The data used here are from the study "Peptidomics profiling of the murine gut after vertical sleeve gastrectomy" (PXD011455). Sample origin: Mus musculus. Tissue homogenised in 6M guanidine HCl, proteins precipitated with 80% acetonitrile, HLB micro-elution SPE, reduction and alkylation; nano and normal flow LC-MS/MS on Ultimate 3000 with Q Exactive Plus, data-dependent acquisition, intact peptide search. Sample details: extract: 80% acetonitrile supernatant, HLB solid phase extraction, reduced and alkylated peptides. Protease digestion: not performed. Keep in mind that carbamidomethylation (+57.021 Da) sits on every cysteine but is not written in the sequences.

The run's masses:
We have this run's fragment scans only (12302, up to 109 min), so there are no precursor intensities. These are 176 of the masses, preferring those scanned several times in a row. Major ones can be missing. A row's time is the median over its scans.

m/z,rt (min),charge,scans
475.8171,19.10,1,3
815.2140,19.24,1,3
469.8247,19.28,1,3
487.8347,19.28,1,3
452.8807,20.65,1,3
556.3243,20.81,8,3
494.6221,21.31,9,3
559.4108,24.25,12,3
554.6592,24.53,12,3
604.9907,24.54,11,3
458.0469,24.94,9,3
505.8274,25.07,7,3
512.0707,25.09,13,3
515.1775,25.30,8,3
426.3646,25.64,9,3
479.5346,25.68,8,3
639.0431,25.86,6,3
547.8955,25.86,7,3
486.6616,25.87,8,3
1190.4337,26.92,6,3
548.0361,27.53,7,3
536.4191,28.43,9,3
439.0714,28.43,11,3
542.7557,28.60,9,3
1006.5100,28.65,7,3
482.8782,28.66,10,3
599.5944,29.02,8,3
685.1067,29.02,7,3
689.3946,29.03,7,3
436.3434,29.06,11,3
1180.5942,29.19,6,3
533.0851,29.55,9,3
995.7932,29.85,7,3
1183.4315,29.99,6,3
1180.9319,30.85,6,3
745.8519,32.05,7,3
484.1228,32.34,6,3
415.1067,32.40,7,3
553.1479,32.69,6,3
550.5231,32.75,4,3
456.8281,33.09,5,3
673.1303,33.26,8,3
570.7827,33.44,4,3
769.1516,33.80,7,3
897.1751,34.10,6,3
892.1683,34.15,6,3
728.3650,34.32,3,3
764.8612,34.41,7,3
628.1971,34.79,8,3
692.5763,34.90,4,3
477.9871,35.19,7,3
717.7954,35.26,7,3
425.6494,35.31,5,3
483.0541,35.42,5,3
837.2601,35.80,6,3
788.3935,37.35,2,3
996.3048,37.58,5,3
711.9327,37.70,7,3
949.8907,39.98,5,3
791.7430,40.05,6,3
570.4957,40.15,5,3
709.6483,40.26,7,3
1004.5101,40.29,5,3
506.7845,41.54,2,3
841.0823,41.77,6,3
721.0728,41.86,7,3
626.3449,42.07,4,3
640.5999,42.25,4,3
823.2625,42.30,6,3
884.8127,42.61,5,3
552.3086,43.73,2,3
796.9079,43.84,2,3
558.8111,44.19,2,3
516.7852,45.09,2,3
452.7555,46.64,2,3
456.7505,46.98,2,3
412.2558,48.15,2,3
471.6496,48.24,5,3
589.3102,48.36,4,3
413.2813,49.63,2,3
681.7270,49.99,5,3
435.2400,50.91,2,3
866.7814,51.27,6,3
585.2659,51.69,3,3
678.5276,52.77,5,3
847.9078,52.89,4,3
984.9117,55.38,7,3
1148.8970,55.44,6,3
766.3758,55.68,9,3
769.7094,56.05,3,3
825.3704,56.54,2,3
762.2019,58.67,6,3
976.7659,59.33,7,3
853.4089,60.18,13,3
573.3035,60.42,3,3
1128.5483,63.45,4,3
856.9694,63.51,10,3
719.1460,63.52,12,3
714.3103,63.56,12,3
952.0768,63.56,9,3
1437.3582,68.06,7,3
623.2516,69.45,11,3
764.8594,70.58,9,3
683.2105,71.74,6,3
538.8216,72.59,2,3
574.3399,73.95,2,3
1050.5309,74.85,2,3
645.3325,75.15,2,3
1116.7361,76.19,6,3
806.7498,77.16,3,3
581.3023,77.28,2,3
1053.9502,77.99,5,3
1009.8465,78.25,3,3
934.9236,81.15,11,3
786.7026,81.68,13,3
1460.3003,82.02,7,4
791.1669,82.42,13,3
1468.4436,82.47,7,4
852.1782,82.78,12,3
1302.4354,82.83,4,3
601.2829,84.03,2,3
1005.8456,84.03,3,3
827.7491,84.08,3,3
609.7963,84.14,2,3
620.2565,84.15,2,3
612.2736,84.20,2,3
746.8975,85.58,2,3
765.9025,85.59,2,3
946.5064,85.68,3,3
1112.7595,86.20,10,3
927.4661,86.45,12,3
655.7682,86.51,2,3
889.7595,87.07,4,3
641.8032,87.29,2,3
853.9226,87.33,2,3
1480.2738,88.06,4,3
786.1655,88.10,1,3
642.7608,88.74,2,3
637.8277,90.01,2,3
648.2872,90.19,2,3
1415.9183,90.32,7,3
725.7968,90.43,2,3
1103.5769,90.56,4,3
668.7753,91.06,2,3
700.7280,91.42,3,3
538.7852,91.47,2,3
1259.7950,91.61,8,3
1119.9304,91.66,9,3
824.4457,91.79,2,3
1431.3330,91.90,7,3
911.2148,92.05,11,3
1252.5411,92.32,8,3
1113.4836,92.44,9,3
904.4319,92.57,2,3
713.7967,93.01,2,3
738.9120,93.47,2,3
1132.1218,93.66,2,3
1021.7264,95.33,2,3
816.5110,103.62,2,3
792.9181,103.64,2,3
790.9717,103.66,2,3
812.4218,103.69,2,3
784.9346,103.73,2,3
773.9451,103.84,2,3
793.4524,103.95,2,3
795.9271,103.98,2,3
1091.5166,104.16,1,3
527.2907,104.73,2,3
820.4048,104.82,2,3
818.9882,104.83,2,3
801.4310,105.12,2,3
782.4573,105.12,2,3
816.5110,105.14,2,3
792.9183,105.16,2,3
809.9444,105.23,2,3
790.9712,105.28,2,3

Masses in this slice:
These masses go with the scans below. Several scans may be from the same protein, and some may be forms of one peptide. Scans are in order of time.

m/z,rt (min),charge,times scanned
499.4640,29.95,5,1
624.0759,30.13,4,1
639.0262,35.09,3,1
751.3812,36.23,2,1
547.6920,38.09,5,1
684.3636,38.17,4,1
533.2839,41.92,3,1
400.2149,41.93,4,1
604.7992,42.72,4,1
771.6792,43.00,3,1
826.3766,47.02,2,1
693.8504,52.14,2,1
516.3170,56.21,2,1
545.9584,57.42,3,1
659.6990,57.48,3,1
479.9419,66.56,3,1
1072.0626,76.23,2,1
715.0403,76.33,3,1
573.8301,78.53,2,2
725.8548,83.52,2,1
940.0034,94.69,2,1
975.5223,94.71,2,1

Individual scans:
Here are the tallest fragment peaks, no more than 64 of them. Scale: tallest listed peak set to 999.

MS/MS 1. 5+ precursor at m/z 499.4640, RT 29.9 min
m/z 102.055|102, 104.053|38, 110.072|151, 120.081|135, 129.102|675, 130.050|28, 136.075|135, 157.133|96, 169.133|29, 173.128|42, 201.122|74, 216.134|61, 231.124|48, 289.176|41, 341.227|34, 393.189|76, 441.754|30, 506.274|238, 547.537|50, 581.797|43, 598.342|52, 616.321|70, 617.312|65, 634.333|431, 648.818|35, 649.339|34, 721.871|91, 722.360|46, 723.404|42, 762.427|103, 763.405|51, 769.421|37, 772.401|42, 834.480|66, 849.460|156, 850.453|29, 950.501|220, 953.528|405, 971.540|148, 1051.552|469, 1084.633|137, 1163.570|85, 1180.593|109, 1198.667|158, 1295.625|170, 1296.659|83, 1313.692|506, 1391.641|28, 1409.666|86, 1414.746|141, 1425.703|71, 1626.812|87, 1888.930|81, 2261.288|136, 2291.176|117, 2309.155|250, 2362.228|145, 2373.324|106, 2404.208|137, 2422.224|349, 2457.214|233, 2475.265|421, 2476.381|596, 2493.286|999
Leading candidate: ALRYTTKHLNDETTSKQIRSM
Posterior probability: 99%
Alternative assignments: none
Matched peaks: 393.189 y3; 506.274 y4; 634.333 y5; 762.427 y6; 849.460 y7; 950.501 y8; 1051.552 y9; 1180.593 y10; 1295.625 y11; 1409.666 y12; 1888.930 y16; 2309.155 y19; 2422.224 y20; 341.227 b3; 834.480 b7; 971.540 b8; 1084.633 b9; 1198.667 b10; 1313.692 b11; 721.871 b12 2+; 772.401 b13 2+; 616.321 y5-H2O; 617.312 y5-NH3; 1163.570 y10-NH3; 581.797 y10-H2O 2+; 1391.641 y12-H2O; 2404.208 y20-H2O; 953.528 b8-H2O; 1296.659 b11-NH3; 1425.703 b12-NH3; 1626.812 b14-H2O; 157.133 a2; 2493.286 prec; 216.134 int SK; 102.055 immonium E; 104.053 immonium M; 110.072 immonium H; 136.075 immonium Y

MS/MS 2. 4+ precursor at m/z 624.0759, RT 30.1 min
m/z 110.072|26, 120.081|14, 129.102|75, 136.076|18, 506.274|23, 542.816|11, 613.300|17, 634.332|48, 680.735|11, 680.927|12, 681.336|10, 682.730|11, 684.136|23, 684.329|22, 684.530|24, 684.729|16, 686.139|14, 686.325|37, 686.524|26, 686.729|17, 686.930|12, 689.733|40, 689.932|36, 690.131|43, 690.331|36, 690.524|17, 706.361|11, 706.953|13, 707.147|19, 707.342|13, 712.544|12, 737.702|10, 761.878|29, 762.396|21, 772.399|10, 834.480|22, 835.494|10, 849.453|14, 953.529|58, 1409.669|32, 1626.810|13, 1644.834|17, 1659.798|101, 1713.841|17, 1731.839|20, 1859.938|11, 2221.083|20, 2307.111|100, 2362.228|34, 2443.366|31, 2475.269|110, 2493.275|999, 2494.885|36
The same neutral mass as scan 1, at another charge and at about the same time. Shared peaks include scan 1's b7, b13 2+, y4, y5, y7 and y12.
Leading candidate: ALRYTTKHLNDETTSKQIRSM
Posterior probability: 90%
Alternative assignments: none
Matched peaks: 506.274 y4; 634.332 y5; 849.453 y7; 1409.669 y12; 761.878 y13 2+; 1659.798 y14; 834.480 b7; 542.816 b9 2+; 772.399 b13 2+; 1644.834 b14; 1731.839 b15; 1859.938 b16; 953.529 b8-H2O; 1626.810 b14-H2O; 1713.841 b15-H2O; 2493.275 prec; 110.072 immonium H; 136.076 immonium Y

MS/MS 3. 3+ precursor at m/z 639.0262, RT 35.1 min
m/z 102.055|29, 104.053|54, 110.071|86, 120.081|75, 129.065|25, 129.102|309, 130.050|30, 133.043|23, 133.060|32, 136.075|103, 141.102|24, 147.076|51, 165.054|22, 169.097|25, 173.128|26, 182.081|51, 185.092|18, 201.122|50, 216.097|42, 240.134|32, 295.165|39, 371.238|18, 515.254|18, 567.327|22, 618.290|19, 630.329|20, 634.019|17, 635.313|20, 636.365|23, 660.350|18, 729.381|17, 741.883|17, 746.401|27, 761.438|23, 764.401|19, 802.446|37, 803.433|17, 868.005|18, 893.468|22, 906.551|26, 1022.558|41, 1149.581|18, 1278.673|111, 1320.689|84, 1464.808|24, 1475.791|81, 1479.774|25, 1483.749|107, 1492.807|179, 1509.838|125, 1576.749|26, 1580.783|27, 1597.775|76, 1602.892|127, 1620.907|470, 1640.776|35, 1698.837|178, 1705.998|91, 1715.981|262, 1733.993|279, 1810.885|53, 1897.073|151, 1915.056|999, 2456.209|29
Leading candidate: no reliable match

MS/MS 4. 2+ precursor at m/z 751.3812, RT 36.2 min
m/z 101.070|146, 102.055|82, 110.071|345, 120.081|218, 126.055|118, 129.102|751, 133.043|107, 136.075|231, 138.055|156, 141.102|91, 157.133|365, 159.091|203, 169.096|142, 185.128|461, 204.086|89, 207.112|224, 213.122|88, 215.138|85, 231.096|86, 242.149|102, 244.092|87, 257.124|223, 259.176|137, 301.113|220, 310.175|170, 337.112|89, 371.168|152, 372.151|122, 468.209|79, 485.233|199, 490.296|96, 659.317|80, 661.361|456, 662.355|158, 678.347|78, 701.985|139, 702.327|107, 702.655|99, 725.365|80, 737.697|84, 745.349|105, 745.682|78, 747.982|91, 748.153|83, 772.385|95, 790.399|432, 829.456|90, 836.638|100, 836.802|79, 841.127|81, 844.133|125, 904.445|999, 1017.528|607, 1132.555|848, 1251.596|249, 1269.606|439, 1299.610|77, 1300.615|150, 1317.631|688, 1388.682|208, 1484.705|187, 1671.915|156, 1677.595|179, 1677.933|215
Leading candidate: IAGQDLNEGNRTLT
Posterior probability: 99%
Alternative assignments: none
Matched peaks: 490.296 y4; 661.361 y6; 790.399 y7; 904.445 y8; 1017.528 y9; 1132.555 y10; 1317.631 y12; 659.317 y12 2+; 1388.682 y13; 185.128 b2; 242.149 b3; 485.233 b5; 1269.606 b12; 102.055 y1-H2O; 215.138 y2-H2O; 772.385 y7-H2O; 1299.610 y12-H2O; 1300.615 y12-NH3; 468.209 b5-NH3; 1251.596 b12-H2O; 157.133 a2; 244.092 int QD; 257.124 int AGQ; 301.113 int GQD; 372.151 int AGQD; 101.070 immonium Q

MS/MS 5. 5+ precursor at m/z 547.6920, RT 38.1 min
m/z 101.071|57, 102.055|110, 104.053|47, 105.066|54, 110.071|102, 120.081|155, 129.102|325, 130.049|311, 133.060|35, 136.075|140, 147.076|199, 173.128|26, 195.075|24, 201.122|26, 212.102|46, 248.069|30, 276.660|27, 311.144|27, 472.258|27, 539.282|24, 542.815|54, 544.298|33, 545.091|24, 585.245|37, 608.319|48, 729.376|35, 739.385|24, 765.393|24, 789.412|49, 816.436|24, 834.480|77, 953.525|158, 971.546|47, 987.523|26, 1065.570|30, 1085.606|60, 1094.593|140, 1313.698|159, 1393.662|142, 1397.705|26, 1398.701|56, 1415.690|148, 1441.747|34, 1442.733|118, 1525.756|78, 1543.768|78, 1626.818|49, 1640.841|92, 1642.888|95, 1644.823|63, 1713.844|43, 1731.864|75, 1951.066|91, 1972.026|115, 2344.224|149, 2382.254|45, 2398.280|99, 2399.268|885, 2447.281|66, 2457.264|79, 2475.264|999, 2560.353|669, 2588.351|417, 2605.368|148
Relative to scan 1, this peptide measures about 241.14 Da heavier. The peaks in common include that scan's b7, b8 and b11.
Leading candidate: ALRYTTKHLNDETTSKQIRSMLQ
Posterior probability: 99%
Alternative assignments: none
Matched peaks: 147.076 y1; 834.480 b7; 971.546 b8; 542.815 b9 2+; 1313.698 b11; 1442.733 b12; 1543.768 b13; 1644.823 b14; 1731.864 b15; 2344.224 b20; 2475.264 b21; 2588.351 b22; 130.049 y1-NH3; 953.525 b8-H2O; 1525.756 b13-H2O; 1626.818 b14-H2O; 1713.844 b15-H2O; 2457.264 b21-H2O; 2447.281 a21; 2560.353 a22; 101.071 immonium Q; 102.055 immonium E; 104.053 immonium M; 110.071 immonium H; 136.075 immonium Y

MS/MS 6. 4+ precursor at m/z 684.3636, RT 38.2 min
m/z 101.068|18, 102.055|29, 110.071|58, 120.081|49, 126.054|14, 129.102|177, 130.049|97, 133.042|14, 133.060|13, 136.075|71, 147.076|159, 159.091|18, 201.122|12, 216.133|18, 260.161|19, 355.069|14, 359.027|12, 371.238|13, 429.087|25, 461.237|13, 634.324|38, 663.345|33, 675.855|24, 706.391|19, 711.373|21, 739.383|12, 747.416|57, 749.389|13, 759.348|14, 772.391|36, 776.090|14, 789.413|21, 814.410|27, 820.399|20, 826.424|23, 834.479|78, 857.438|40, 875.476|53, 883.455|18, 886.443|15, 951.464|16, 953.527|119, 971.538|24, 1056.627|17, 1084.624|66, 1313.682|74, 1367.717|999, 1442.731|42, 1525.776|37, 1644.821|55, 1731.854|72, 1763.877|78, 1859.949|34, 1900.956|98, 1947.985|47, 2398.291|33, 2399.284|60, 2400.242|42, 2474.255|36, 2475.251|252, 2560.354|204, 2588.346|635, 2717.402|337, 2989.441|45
Same neutral mass as scan 5, in a different charge state and at about the same time. The peaks in common include that scan's b8, b11, b12, b14, b15, b21, b22 and y1.
Leading candidate: ALRYTTKHLNDETTSKQIRSMLQ
Posterior probability: 99%
Alternative assignments: none
Matched peaks: 147.076 y1; 260.161 y2; 634.324 y5; 747.416 y6; 875.476 y7; 711.373 y12 2+; 1763.877 y15; 1900.956 y16; 706.391 b6; 834.479 b7; 971.538 b8; 1084.624 b9; 1313.682 b11; 1442.731 b12; 772.391 b13 2+; 1644.821 b14; 1731.854 b15; 1859.949 b16; 663.345 b17 3+; 2475.251 b21; 2588.346 b22; 130.049 y1-NH3; 953.527 b8-H2O; 1525.776 b13-H2O; 814.410 b14-NH3 2+; 857.438 b15-H2O 2+; 1056.627 a9; 2560.354 a22; 1367.717 prec 2+; 216.133 int SK; 102.055 immonium E; 110.071 immonium H; 136.075 immonium Y

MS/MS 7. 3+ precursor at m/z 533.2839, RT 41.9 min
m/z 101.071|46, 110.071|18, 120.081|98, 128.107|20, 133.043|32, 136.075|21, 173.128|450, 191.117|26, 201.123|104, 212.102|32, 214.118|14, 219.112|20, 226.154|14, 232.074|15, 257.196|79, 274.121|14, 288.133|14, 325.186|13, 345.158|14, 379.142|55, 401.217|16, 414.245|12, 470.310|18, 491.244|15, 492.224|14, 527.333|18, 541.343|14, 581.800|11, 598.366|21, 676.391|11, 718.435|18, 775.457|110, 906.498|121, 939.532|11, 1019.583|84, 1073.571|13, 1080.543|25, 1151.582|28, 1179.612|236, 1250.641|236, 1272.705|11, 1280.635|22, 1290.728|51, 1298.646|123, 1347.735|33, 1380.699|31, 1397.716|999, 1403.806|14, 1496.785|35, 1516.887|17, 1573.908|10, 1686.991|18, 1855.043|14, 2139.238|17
Leading candidate: TVFACLMGKGMKRV
Posterior probability: 99%
Alternative assignments: none
Matched peaks: 718.435 y6; 775.457 y7; 906.498 y8; 1019.583 y9; 1179.612 y10; 1250.641 y11; 1397.716 y12; 1496.785 y13; 201.123 b2; 581.800 y10-NH3 2+; 1380.699 y12-NH3; 401.217 b4-H2O; 173.128 a2; 191.117 int FA-CO; 219.112 int FA; 232.074 int AC; 274.121 int CL; 345.158 int ACL; 379.142 int FAC; 492.224 int FACL; 120.081 immonium F; 133.043 immonium C(cam)

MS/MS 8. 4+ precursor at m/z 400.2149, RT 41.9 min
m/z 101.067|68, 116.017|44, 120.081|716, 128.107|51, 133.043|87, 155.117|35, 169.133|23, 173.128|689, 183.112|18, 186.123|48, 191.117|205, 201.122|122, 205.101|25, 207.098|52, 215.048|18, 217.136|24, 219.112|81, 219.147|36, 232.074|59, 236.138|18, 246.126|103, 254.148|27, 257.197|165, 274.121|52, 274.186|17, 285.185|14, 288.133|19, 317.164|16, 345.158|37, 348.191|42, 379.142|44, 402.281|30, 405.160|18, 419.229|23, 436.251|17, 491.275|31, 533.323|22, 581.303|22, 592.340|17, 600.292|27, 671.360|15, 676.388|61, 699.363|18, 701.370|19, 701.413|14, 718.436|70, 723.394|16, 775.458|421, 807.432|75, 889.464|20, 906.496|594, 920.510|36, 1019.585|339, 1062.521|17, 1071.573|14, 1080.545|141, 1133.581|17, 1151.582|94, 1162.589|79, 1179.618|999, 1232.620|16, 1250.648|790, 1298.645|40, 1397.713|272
The same neutral mass as scan 7, at another charge and at about the same time. Shared peaks include scan 7's b2, y6, y7, y8, y9, y10, y11 and y12.
Leading candidate: TVFACLMGKGMKRV
Posterior probability: 99%
Alternative assignments: none
Matched peaks: 274.186 y2; 402.281 y3; 533.323 y4; 718.436 y6; 775.458 y7; 906.496 y8; 1019.585 y9; 1179.618 y10; 1250.648 y11; 1397.713 y12; 699.363 y12 2+; 201.122 b2; 348.191 b3; 419.229 b4; 701.413 y6-NH3; 889.464 y8-NH3; 1162.589 y10-NH3; 183.112 b2-H2O; 173.128 a2; 186.123 int GK; 191.117 int FA-CO; 219.112 int FA; 232.074 int AC; 246.126 int CL-CO; 274.121 int CL; 317.164 int MGK; 345.158 int ACL; 379.142 int FAC; 405.160 int CLM; 120.081 immonium F; 133.043 immonium C(cam)

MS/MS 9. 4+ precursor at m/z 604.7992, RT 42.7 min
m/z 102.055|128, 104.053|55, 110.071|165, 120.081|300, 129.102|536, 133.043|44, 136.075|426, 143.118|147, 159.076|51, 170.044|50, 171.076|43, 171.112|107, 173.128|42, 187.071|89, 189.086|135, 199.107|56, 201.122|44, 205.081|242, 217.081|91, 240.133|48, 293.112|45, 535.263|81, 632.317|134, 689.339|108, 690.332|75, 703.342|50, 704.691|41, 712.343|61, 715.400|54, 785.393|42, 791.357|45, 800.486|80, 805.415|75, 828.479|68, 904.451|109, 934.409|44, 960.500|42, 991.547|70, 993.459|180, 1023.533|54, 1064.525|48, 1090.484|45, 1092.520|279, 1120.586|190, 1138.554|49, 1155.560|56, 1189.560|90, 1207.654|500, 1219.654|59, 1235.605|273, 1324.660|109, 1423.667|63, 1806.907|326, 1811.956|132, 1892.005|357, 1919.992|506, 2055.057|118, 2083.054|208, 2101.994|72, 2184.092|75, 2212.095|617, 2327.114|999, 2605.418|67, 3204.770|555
Leading candidate: SEKEKFEDVPPHIRNIYEDA
Posterior probability: 99%
Alternative assignments: none
Matched peaks: 205.081 y2; 1324.660 y11; 217.081 b2; 1092.520 b9; 1189.560 b10; 712.343 b12 2+; 1806.907 b15; 1919.992 b16; 960.500 b16 2+; 2083.054 b17; 2212.095 b18; 2327.114 b19; 187.071 y2-H2O; 703.342 b12-H2O 2+; 1155.560 b19-NH3 2+; 189.086 a2; 1064.525 a9; 1892.005 a16; 2055.057 a17; 2184.092 a18; 293.112 int YE; 715.400 int PPHIRN; 102.055 immonium E; 110.071 immonium H; 120.081 immonium F; 136.075 immonium Y

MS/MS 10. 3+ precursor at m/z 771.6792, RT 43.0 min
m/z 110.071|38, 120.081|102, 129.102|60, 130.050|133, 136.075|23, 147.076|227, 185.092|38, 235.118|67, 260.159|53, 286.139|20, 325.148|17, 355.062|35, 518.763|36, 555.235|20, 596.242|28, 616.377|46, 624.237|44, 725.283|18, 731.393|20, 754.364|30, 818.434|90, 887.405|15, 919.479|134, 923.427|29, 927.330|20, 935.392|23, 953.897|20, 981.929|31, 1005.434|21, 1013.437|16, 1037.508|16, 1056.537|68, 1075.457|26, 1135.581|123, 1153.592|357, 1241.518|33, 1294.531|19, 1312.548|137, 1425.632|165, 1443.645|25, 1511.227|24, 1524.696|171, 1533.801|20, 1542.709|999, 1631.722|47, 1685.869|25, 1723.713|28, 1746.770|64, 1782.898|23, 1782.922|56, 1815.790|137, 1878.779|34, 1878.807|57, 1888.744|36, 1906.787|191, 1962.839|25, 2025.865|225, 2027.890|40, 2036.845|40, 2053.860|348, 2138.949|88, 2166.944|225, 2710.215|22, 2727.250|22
Leading candidate: (ac)-AATGTEAKDLENHHNDCFIQ
Posterior probability: 90%
Alternative assignments: none
Matched peaks: 147.076 y1; 260.159 y2; 2027.890 y17; 185.092 b2; 286.139 b3; 887.405 b9; 1631.722 b15; 1746.770 b16; 1906.787 b17; 953.897 b17 2+; 2053.860 b18; 2166.944 b19; 130.050 y1-NH3; 1005.434 y17-H2O 2+; 325.148 b4-H2O; 555.235 b6-H2O; 754.364 b8-H2O; 2036.845 b18-NH3; 1075.457 b19-NH3 2+; 1878.807 a17; 2025.865 a18; 2138.949 a19; 110.071 immonium H; 120.081 immonium F

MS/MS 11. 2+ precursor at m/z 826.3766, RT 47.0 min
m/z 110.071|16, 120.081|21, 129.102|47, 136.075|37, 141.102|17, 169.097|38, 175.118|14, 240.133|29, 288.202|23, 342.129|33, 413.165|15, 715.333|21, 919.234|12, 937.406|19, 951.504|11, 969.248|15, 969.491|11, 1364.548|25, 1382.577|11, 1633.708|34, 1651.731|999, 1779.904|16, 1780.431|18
Leading candidate: (ac)-ARGSVSDEEMMELR
Posterior probability: 90%
Alternative assignments: none
Matched peaks: 175.118 y1; 288.202 y2; 937.406 y7; 1382.577 y12; 715.333 b7; 1364.548 b12; 1651.731 prec

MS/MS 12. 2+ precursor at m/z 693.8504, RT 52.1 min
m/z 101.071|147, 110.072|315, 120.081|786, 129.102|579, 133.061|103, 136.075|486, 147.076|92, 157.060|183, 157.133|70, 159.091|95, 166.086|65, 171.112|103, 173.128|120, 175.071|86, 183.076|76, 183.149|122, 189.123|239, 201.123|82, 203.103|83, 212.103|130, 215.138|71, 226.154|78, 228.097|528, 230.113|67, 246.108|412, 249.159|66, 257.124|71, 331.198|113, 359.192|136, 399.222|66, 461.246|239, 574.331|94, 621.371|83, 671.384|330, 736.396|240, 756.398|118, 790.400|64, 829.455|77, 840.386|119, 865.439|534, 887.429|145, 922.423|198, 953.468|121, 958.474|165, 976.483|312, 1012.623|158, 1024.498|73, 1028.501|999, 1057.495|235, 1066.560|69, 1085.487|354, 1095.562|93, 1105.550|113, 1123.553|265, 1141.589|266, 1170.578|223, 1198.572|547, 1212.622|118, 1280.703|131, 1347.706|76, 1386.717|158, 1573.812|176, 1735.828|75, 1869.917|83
Leading candidate: SSALYEDRYLLG
Posterior probability: 99%
Alternative assignments: none
Matched peaks: 189.123 y2; 621.371 y5; 736.396 y6; 865.439 y7; 1028.501 y8; 1141.589 y9; 1212.622 y10; 175.071 b2; 246.108 b3; 359.192 b4; 922.423 b8; 1085.487 b9; 1198.572 b10; 171.112 y2-H2O; 157.060 b2-H2O; 228.097 b3-H2O; 147.076 a2; 331.198 a4; 1057.495 a9; 1170.578 a10; 136.075 immonium Y

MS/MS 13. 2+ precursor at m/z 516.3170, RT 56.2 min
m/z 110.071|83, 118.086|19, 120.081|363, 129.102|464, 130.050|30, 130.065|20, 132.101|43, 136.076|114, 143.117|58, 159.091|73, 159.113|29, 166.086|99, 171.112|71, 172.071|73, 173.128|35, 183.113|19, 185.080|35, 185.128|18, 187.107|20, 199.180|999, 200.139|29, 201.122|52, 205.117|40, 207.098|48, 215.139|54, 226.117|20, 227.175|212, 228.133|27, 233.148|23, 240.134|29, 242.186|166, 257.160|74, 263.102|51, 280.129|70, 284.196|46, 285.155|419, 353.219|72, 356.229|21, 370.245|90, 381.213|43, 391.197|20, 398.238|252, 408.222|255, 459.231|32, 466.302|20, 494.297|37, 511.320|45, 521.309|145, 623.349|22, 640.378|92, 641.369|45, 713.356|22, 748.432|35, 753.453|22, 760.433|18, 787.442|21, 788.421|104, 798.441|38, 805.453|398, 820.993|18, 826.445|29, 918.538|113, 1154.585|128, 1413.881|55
Leading candidate: IIGNILKNF
Posterior probability: 99%
Alternative assignments: none
Matched peaks: 166.086 y1; 280.129 y2; 408.222 y3; 521.309 y4; 748.432 y6; 805.453 y7; 918.538 y8; 227.175 b2; 284.196 b3; 398.238 b4; 511.320 b5; 263.102 y2-NH3; 391.197 y3-NH3; 788.421 y7-NH3; 381.213 b4-NH3; 494.297 b5-NH3; 199.180 a2; 370.245 a4; 143.117 int IG-CO; 171.112 int IG; 172.071 int GN; 200.139 int NI-CO; 228.133 int NI; 242.186 int LK; 285.155 int IGN; 356.229 int LKN; 120.081 immonium F

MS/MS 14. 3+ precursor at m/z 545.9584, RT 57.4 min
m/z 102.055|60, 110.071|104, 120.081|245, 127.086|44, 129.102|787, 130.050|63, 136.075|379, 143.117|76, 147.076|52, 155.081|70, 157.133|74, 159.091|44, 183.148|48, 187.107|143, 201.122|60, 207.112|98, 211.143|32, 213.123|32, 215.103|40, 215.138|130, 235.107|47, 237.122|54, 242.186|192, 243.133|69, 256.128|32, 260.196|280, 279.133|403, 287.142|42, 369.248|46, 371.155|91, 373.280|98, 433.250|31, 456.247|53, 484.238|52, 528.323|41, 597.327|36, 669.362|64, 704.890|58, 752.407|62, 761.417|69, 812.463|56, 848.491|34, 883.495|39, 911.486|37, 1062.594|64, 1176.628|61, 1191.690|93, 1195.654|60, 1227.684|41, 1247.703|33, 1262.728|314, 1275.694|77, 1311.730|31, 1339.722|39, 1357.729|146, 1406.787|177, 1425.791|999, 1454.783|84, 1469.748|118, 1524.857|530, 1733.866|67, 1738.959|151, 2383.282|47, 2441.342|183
Leading candidate: PGTDLLKLKDFEPY
Posterior probability: 99%
Alternative assignments: none
Matched peaks: 279.133 y2; 155.081 b2; 256.128 b3; 371.155 b4; 484.238 b5; 597.327 b6; 1357.729 b12; 1454.783 b13; 1247.703 y10-H2O; 1339.722 b12-H2O; 127.086 a2; 456.247 a5; 102.055 immonium E; 120.081 immonium F; 136.075 immonium Y

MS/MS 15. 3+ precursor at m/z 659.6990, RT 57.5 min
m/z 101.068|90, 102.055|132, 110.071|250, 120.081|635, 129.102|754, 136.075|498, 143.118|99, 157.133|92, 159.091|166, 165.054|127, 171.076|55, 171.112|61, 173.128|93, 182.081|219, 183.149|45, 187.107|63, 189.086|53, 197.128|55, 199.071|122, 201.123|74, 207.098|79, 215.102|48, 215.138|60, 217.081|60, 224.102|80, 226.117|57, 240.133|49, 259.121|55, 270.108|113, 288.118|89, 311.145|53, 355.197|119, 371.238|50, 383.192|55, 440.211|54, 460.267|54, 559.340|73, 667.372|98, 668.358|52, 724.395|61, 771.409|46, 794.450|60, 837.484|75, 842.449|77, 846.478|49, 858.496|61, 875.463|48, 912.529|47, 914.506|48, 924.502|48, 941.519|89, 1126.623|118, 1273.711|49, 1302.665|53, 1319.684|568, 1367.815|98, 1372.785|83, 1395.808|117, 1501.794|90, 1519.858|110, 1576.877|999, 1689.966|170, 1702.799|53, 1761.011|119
Leading candidate: ESAIGFVRVPQKVDVGLY
Posterior probability: 90%
Alternative assignments: none
Matched peaks: 182.081 y1; 1273.711 y11; 1372.785 y12; 1519.858 y13; 1576.877 y14; 1689.966 y15; 1761.011 y16; 217.081 b2; 288.118 b3; 199.071 b2-H2O; 270.108 b3-H2O; 383.192 b4-H2O; 440.211 b5-H2O; 842.449 b8-H2O; 941.519 b9-H2O; 102.055 a1; 189.086 a2; 143.118 int IG-CO; 171.112 int IG; 187.107 int VD-CO; 197.128 int VP; 215.102 int VD; 226.117 int PQ; 460.267 int GFVR; 667.372 int PQKVDV; 120.081 immonium F; 136.075 immonium Y

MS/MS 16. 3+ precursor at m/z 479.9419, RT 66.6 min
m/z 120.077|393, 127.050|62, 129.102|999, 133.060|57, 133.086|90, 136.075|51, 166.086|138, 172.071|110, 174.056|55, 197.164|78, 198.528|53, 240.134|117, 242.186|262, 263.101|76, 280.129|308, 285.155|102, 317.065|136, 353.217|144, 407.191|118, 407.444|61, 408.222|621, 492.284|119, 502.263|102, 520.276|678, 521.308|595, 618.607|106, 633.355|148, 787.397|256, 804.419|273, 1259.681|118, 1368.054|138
Relative to scan 13, the neutral mass is about 406.18 Da heavier. Shared peaks include scan 13's y1, y2, y3 and y4. Shifted by that mass: that scan's b2 to 633.355 (b5 here), b4 to 804.419 (b7 here).
Leading candidate: KYDIIGNILKNF
Posterior probability: 99%
Alternative assignments: none
Matched peaks: 166.086 y1; 280.129 y2; 408.222 y3; 521.308 y4; 407.191 b3; 520.276 b4; 633.355 b5; 804.419 b7; 263.101 y2-NH3; 502.263 b4-H2O; 787.397 b7-NH3; 172.071 int GN; 242.186 int LK; 285.155 int IGN; 136.075 immonium Y

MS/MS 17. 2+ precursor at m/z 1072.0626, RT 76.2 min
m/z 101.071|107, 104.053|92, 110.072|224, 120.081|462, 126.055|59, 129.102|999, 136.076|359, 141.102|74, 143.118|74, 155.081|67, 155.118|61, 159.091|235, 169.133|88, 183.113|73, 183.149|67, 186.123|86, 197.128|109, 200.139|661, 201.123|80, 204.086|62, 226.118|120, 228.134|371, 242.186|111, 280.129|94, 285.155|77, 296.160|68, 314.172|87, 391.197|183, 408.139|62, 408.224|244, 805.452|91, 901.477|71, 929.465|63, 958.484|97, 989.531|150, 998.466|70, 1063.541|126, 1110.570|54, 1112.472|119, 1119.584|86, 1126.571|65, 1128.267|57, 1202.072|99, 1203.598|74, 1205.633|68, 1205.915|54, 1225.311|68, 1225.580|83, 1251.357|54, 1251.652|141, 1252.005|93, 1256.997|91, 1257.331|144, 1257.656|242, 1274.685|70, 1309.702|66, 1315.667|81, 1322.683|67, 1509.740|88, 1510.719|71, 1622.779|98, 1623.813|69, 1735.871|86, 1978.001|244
Against scan 16, the neutral mass is about 705.31 Da heavier. Recurring here: that scan's y2 and y3. Shifted by that mass: scan 16's b4 to 1225.580 (b10 here), b7 to 1509.740 (b13 here).
Leading candidate: NIYEDAKYDIIGNILKNF
Posterior probability: 99%
Alternative assignments: none
Matched peaks: 280.129 y2; 408.224 y3; 805.452 y7; 1309.702 y11; 958.484 y16 2+; 228.134 b2; 391.197 b3; 1112.472 b9; 1225.580 b10; 1509.740 b13; 1622.779 b14; 1735.871 b15; 1978.001 b17; 989.531 b17 2+; 200.139 a2; 1063.541 prec-NH3 2+; 242.186 int LK; 285.155 int IGN; 408.139 int YED; 120.081 immonium F; 136.076 immonium Y

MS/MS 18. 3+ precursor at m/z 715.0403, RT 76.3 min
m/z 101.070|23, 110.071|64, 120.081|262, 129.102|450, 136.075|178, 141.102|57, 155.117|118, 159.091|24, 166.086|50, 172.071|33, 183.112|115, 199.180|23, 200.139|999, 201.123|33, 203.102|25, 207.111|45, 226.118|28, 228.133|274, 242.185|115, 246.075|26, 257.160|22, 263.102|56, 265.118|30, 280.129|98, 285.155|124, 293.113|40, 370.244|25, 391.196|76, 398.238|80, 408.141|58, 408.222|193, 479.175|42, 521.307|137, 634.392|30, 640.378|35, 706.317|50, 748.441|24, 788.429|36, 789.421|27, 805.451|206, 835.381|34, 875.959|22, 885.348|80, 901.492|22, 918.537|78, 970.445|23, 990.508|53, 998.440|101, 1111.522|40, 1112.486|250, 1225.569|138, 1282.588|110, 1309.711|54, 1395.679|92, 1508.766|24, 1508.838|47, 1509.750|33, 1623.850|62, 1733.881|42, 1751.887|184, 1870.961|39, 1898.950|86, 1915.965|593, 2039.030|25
The same neutral mass as scan 17, at another charge and at about the same time. Recurring here: that scan's b2, b3, b9, b10, y2, y3, y7 and y11.
Leading candidate: NIYEDAKYDIIGNILKNF
Posterior probability: 99%
Alternative assignments: none
Matched peaks: 166.086 y1; 280.129 y2; 408.222 y3; 521.307 y4; 634.392 y5; 805.451 y7; 918.537 y8; 1309.711 y11; 1508.838 y13; 1915.965 y16; 228.133 b2; 391.196 b3; 1112.486 b9; 1225.569 b10; 1395.679 b12; 263.102 y2-NH3; 788.429 y7-NH3; 1898.950 y16-NH3; 200.139 a2; 172.071 int GN; 242.185 int LK; 265.118 int YE-CO; 285.155 int IGN; 293.113 int YE; 398.238 int IIGN; 408.141 int YED; 479.175 int YEDA; 120.081 immonium F; 136.075 immonium Y

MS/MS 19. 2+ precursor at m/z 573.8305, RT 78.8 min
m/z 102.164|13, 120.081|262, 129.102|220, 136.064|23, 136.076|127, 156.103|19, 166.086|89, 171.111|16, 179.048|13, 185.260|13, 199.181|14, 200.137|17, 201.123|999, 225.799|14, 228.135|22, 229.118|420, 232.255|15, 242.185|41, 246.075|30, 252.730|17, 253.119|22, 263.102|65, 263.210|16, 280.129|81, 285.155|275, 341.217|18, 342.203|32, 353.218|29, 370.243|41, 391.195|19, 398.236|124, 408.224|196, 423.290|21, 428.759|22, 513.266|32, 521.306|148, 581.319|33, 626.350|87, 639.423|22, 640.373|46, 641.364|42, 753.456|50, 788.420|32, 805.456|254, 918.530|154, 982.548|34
Compared with scan 13, the neutral mass is about 115.03 Da heavier. Recurring here: that scan's y1, y2, y3, y4 and y7. Shifted by that mass: that scan's b2 to 342.203 (b3 here), b4 to 513.266 (b5 here), b5 to 626.350 (b6 here).
Leading candidate: DIIGNILKNF
Posterior probability: 99%
Alternative assignments: none
Matched peaks: 166.086 y1; 280.129 y2; 408.224 y3; 521.306 y4; 805.456 y7; 229.118 b2; 342.203 b3; 513.266 b5; 626.350 b6; 263.102 y2-NH3; 391.195 y3-NH3; 201.123 a2; 171.111 int IG; 200.137 int NI-CO; 228.135 int NI; 242.185 int LK; 285.155 int IGN; 341.217 int NIL; 398.236 int IIGN; 120.081 immonium F

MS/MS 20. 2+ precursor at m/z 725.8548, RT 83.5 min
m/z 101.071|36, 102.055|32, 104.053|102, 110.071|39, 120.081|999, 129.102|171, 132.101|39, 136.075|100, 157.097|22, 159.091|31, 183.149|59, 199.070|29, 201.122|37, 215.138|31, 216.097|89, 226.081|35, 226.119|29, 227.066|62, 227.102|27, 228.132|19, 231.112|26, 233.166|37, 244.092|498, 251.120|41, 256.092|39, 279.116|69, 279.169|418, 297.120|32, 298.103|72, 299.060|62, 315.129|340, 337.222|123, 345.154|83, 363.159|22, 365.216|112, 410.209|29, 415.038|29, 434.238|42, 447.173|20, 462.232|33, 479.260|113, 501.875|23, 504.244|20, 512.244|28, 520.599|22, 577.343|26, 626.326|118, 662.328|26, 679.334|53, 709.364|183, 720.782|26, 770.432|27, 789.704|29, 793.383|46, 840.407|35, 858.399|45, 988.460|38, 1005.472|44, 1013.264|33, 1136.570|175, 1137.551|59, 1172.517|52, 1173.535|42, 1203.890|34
Leading candidate: NEAPGPINFTMFL
Posterior probability: 99%
Alternative assignments: none
Matched peaks: 132.101 y1; 279.169 y2; 410.209 y3; 1136.570 y10; 244.092 b2; 315.129 b3; 679.334 b7; 793.383 b8; 226.081 b2-H2O; 227.066 b2-NH3; 297.120 b3-H2O; 298.103 b3-NH3; 216.097 a2; 226.119 int APG; 228.132 int IN; 251.120 int MF-CO; 279.116 int MF; 365.216 int PGPI; 479.260 int PGPIN; 626.326 int PGPINF; 102.055 immonium E; 104.053 immonium M; 120.081 immonium F

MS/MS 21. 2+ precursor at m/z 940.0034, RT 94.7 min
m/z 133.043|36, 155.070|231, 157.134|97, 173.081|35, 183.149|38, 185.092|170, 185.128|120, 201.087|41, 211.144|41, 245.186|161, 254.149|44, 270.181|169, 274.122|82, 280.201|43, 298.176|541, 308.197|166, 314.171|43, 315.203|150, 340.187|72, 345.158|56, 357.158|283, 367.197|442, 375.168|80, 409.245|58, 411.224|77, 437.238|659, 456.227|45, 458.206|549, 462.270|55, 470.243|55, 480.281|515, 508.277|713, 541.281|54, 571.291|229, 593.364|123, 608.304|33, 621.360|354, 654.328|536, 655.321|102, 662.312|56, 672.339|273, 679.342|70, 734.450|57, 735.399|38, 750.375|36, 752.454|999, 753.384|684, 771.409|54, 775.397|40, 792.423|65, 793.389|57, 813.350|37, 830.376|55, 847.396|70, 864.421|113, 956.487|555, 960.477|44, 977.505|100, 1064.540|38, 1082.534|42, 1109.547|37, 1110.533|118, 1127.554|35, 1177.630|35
Leading candidate: (ac)-AALCLTVNAGNPPLEALL
Posterior probability: 99%
Alternative assignments: none
Matched peaks: 245.186 y2; 752.454 y7; 185.092 b2; 298.176 b3; 458.206 b4; 571.291 b5; 672.339 b6; 771.409 b7; 956.487 b9; 1127.554 b11; 734.450 y7-H2O; 654.328 b6-H2O; 1109.547 b11-H2O; 1110.533 b11-NH3; 270.181 a3; 157.134 int AL-CO; 183.149 int PL-CO; 185.128 int AL; 201.087 int EA; 211.144 int PL; 274.122 int LC; 308.197 int PPL; 314.171 int LEA; 340.187 int PLE; 345.158 int ALC; 357.158 int CLT-H2O; 375.168 int CLT; 411.224 int PLEA; 437.238 int PPLE; 508.277 int PPLEA; 621.360 int PPLEAL; 133.043 immonium C(cam)

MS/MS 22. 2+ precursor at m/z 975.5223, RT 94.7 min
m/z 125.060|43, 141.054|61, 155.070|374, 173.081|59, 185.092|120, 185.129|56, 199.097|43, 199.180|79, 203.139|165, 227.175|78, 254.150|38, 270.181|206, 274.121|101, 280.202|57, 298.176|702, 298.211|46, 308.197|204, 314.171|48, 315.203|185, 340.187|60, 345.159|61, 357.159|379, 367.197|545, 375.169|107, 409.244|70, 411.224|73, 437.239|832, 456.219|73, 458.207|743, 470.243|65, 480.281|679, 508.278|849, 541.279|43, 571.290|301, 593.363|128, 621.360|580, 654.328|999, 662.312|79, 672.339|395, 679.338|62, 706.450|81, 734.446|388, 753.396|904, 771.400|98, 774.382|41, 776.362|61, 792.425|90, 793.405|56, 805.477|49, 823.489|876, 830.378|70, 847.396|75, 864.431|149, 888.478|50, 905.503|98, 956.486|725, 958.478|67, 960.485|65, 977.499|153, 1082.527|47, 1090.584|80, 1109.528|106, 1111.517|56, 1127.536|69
Relative to scan 21, this peptide measures about 71.04 Da heavier. Recurring here: scan 21's b2, b3, b4, b5, b6, b7, b9 and b11. Shifted by that mass: that scan's y7 to 823.489 (y8 here).
Leading candidate: (ac)-AALCLTVNAGNPPLEALLA
Posterior probability: 99%
Alternative assignments: none
Matched peaks: 203.139 y2; 823.489 y8; 185.092 b2; 298.176 b3; 458.207 b4; 571.290 b5; 672.339 b6; 771.400 b7; 956.486 b9; 1127.536 b11; 185.129 y2-H2O; 298.211 y3-H2O; 805.477 y8-H2O; 654.328 b6-H2O; 753.396 b7-H2O; 1109.528 b11-H2O; 270.181 a3; 199.180 int LL-CO; 227.175 int LL; 274.121 int LC; 308.197 int PPL; 314.171 int LEA; 340.187 int PLE; 345.159 int ALC; 357.159 int CLT-H2O; 375.169 int CLT; 411.224 int PLEA; 437.239 int PPLE; 508.278 int PPLEA; 621.360 int PPLEAL

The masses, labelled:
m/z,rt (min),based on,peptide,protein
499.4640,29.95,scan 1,ALRYTTKHLNDETTSKQIRSM,Cyrib
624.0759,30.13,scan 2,ALRYTTKHLNDETTSKQIRSM,Cyrib
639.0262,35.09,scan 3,unknown,-
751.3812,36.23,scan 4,IAGQDLNEGNRTLT,Lcp1
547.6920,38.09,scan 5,ALRYTTKHLNDETTSKQIRSMLQ,Cyrib
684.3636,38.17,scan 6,ALRYTTKHLNDETTSKQIRSMLQ,Cyrib
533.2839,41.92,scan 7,TVFACLMGKGMKRV,Lcp1
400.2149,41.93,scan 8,TVFACLMGKGMKRV,Lcp1
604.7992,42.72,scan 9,SEKEKFEDVPPHIRNIYEDA,Ngp
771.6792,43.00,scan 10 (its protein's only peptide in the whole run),(ac)-AATGTEAKDLENHHNDCFIQ,Upp1 (rests on one peptide)
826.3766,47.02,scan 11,(ac)-ARGSVSDEEMMELR,Lcp1
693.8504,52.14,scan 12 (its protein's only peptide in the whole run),SSALYEDRYLLG,Ass1 (rests on one peptide)
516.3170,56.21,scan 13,IIGNILKNF,Ngp
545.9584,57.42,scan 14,PGTDLLKLKDFEPY,Sgpl1
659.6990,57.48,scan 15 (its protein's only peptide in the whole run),ESAIGFVRVPQKVDVGLY,Ltf (rests on one peptide)
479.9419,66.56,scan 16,KYDIIGNILKNF,Ngp
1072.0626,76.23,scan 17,NIYEDAKYDIIGNILKNF,Ngp
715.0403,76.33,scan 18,NIYEDAKYDIIGNILKNF,Ngp
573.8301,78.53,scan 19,DIIGNILKNF,Ngp
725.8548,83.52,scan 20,NEAPGPINFTMFL,Myl12b (or a close relative)
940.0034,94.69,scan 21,(ac)-AALCLTVNAGNPPLEALL,Eprs1
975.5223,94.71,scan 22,(ac)-AALCLTVNAGNPPLEALLA,Eprs1

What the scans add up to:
- Scans 1, 2, 5 and 6: 2 peptides of CYFIP-related Rac1 interactor B (Cyrib, Q921M7). These scans cover residues 302-324 of its 324 residues.
- Scans 4, 7, 8 and 11: 3 peptides of Plastin-2 (Lcp1, Q61233). These scans cover residues 2-15, 478-491 and 614-627 of its 627 residues.
- Scans 9, 13, 16, 17, 18 and 19: 5 peptides of Neutrophilic granule protein (Ngp, O08692). These scans cover residues 136-167 of its 167 residues.
- Scans 21 and 22: 2 peptides of Bifunctional glutamate/proline--tRNA ligase (Eprs1, Q8CGC7). These scans cover residues 2-20 of its 1512 residues.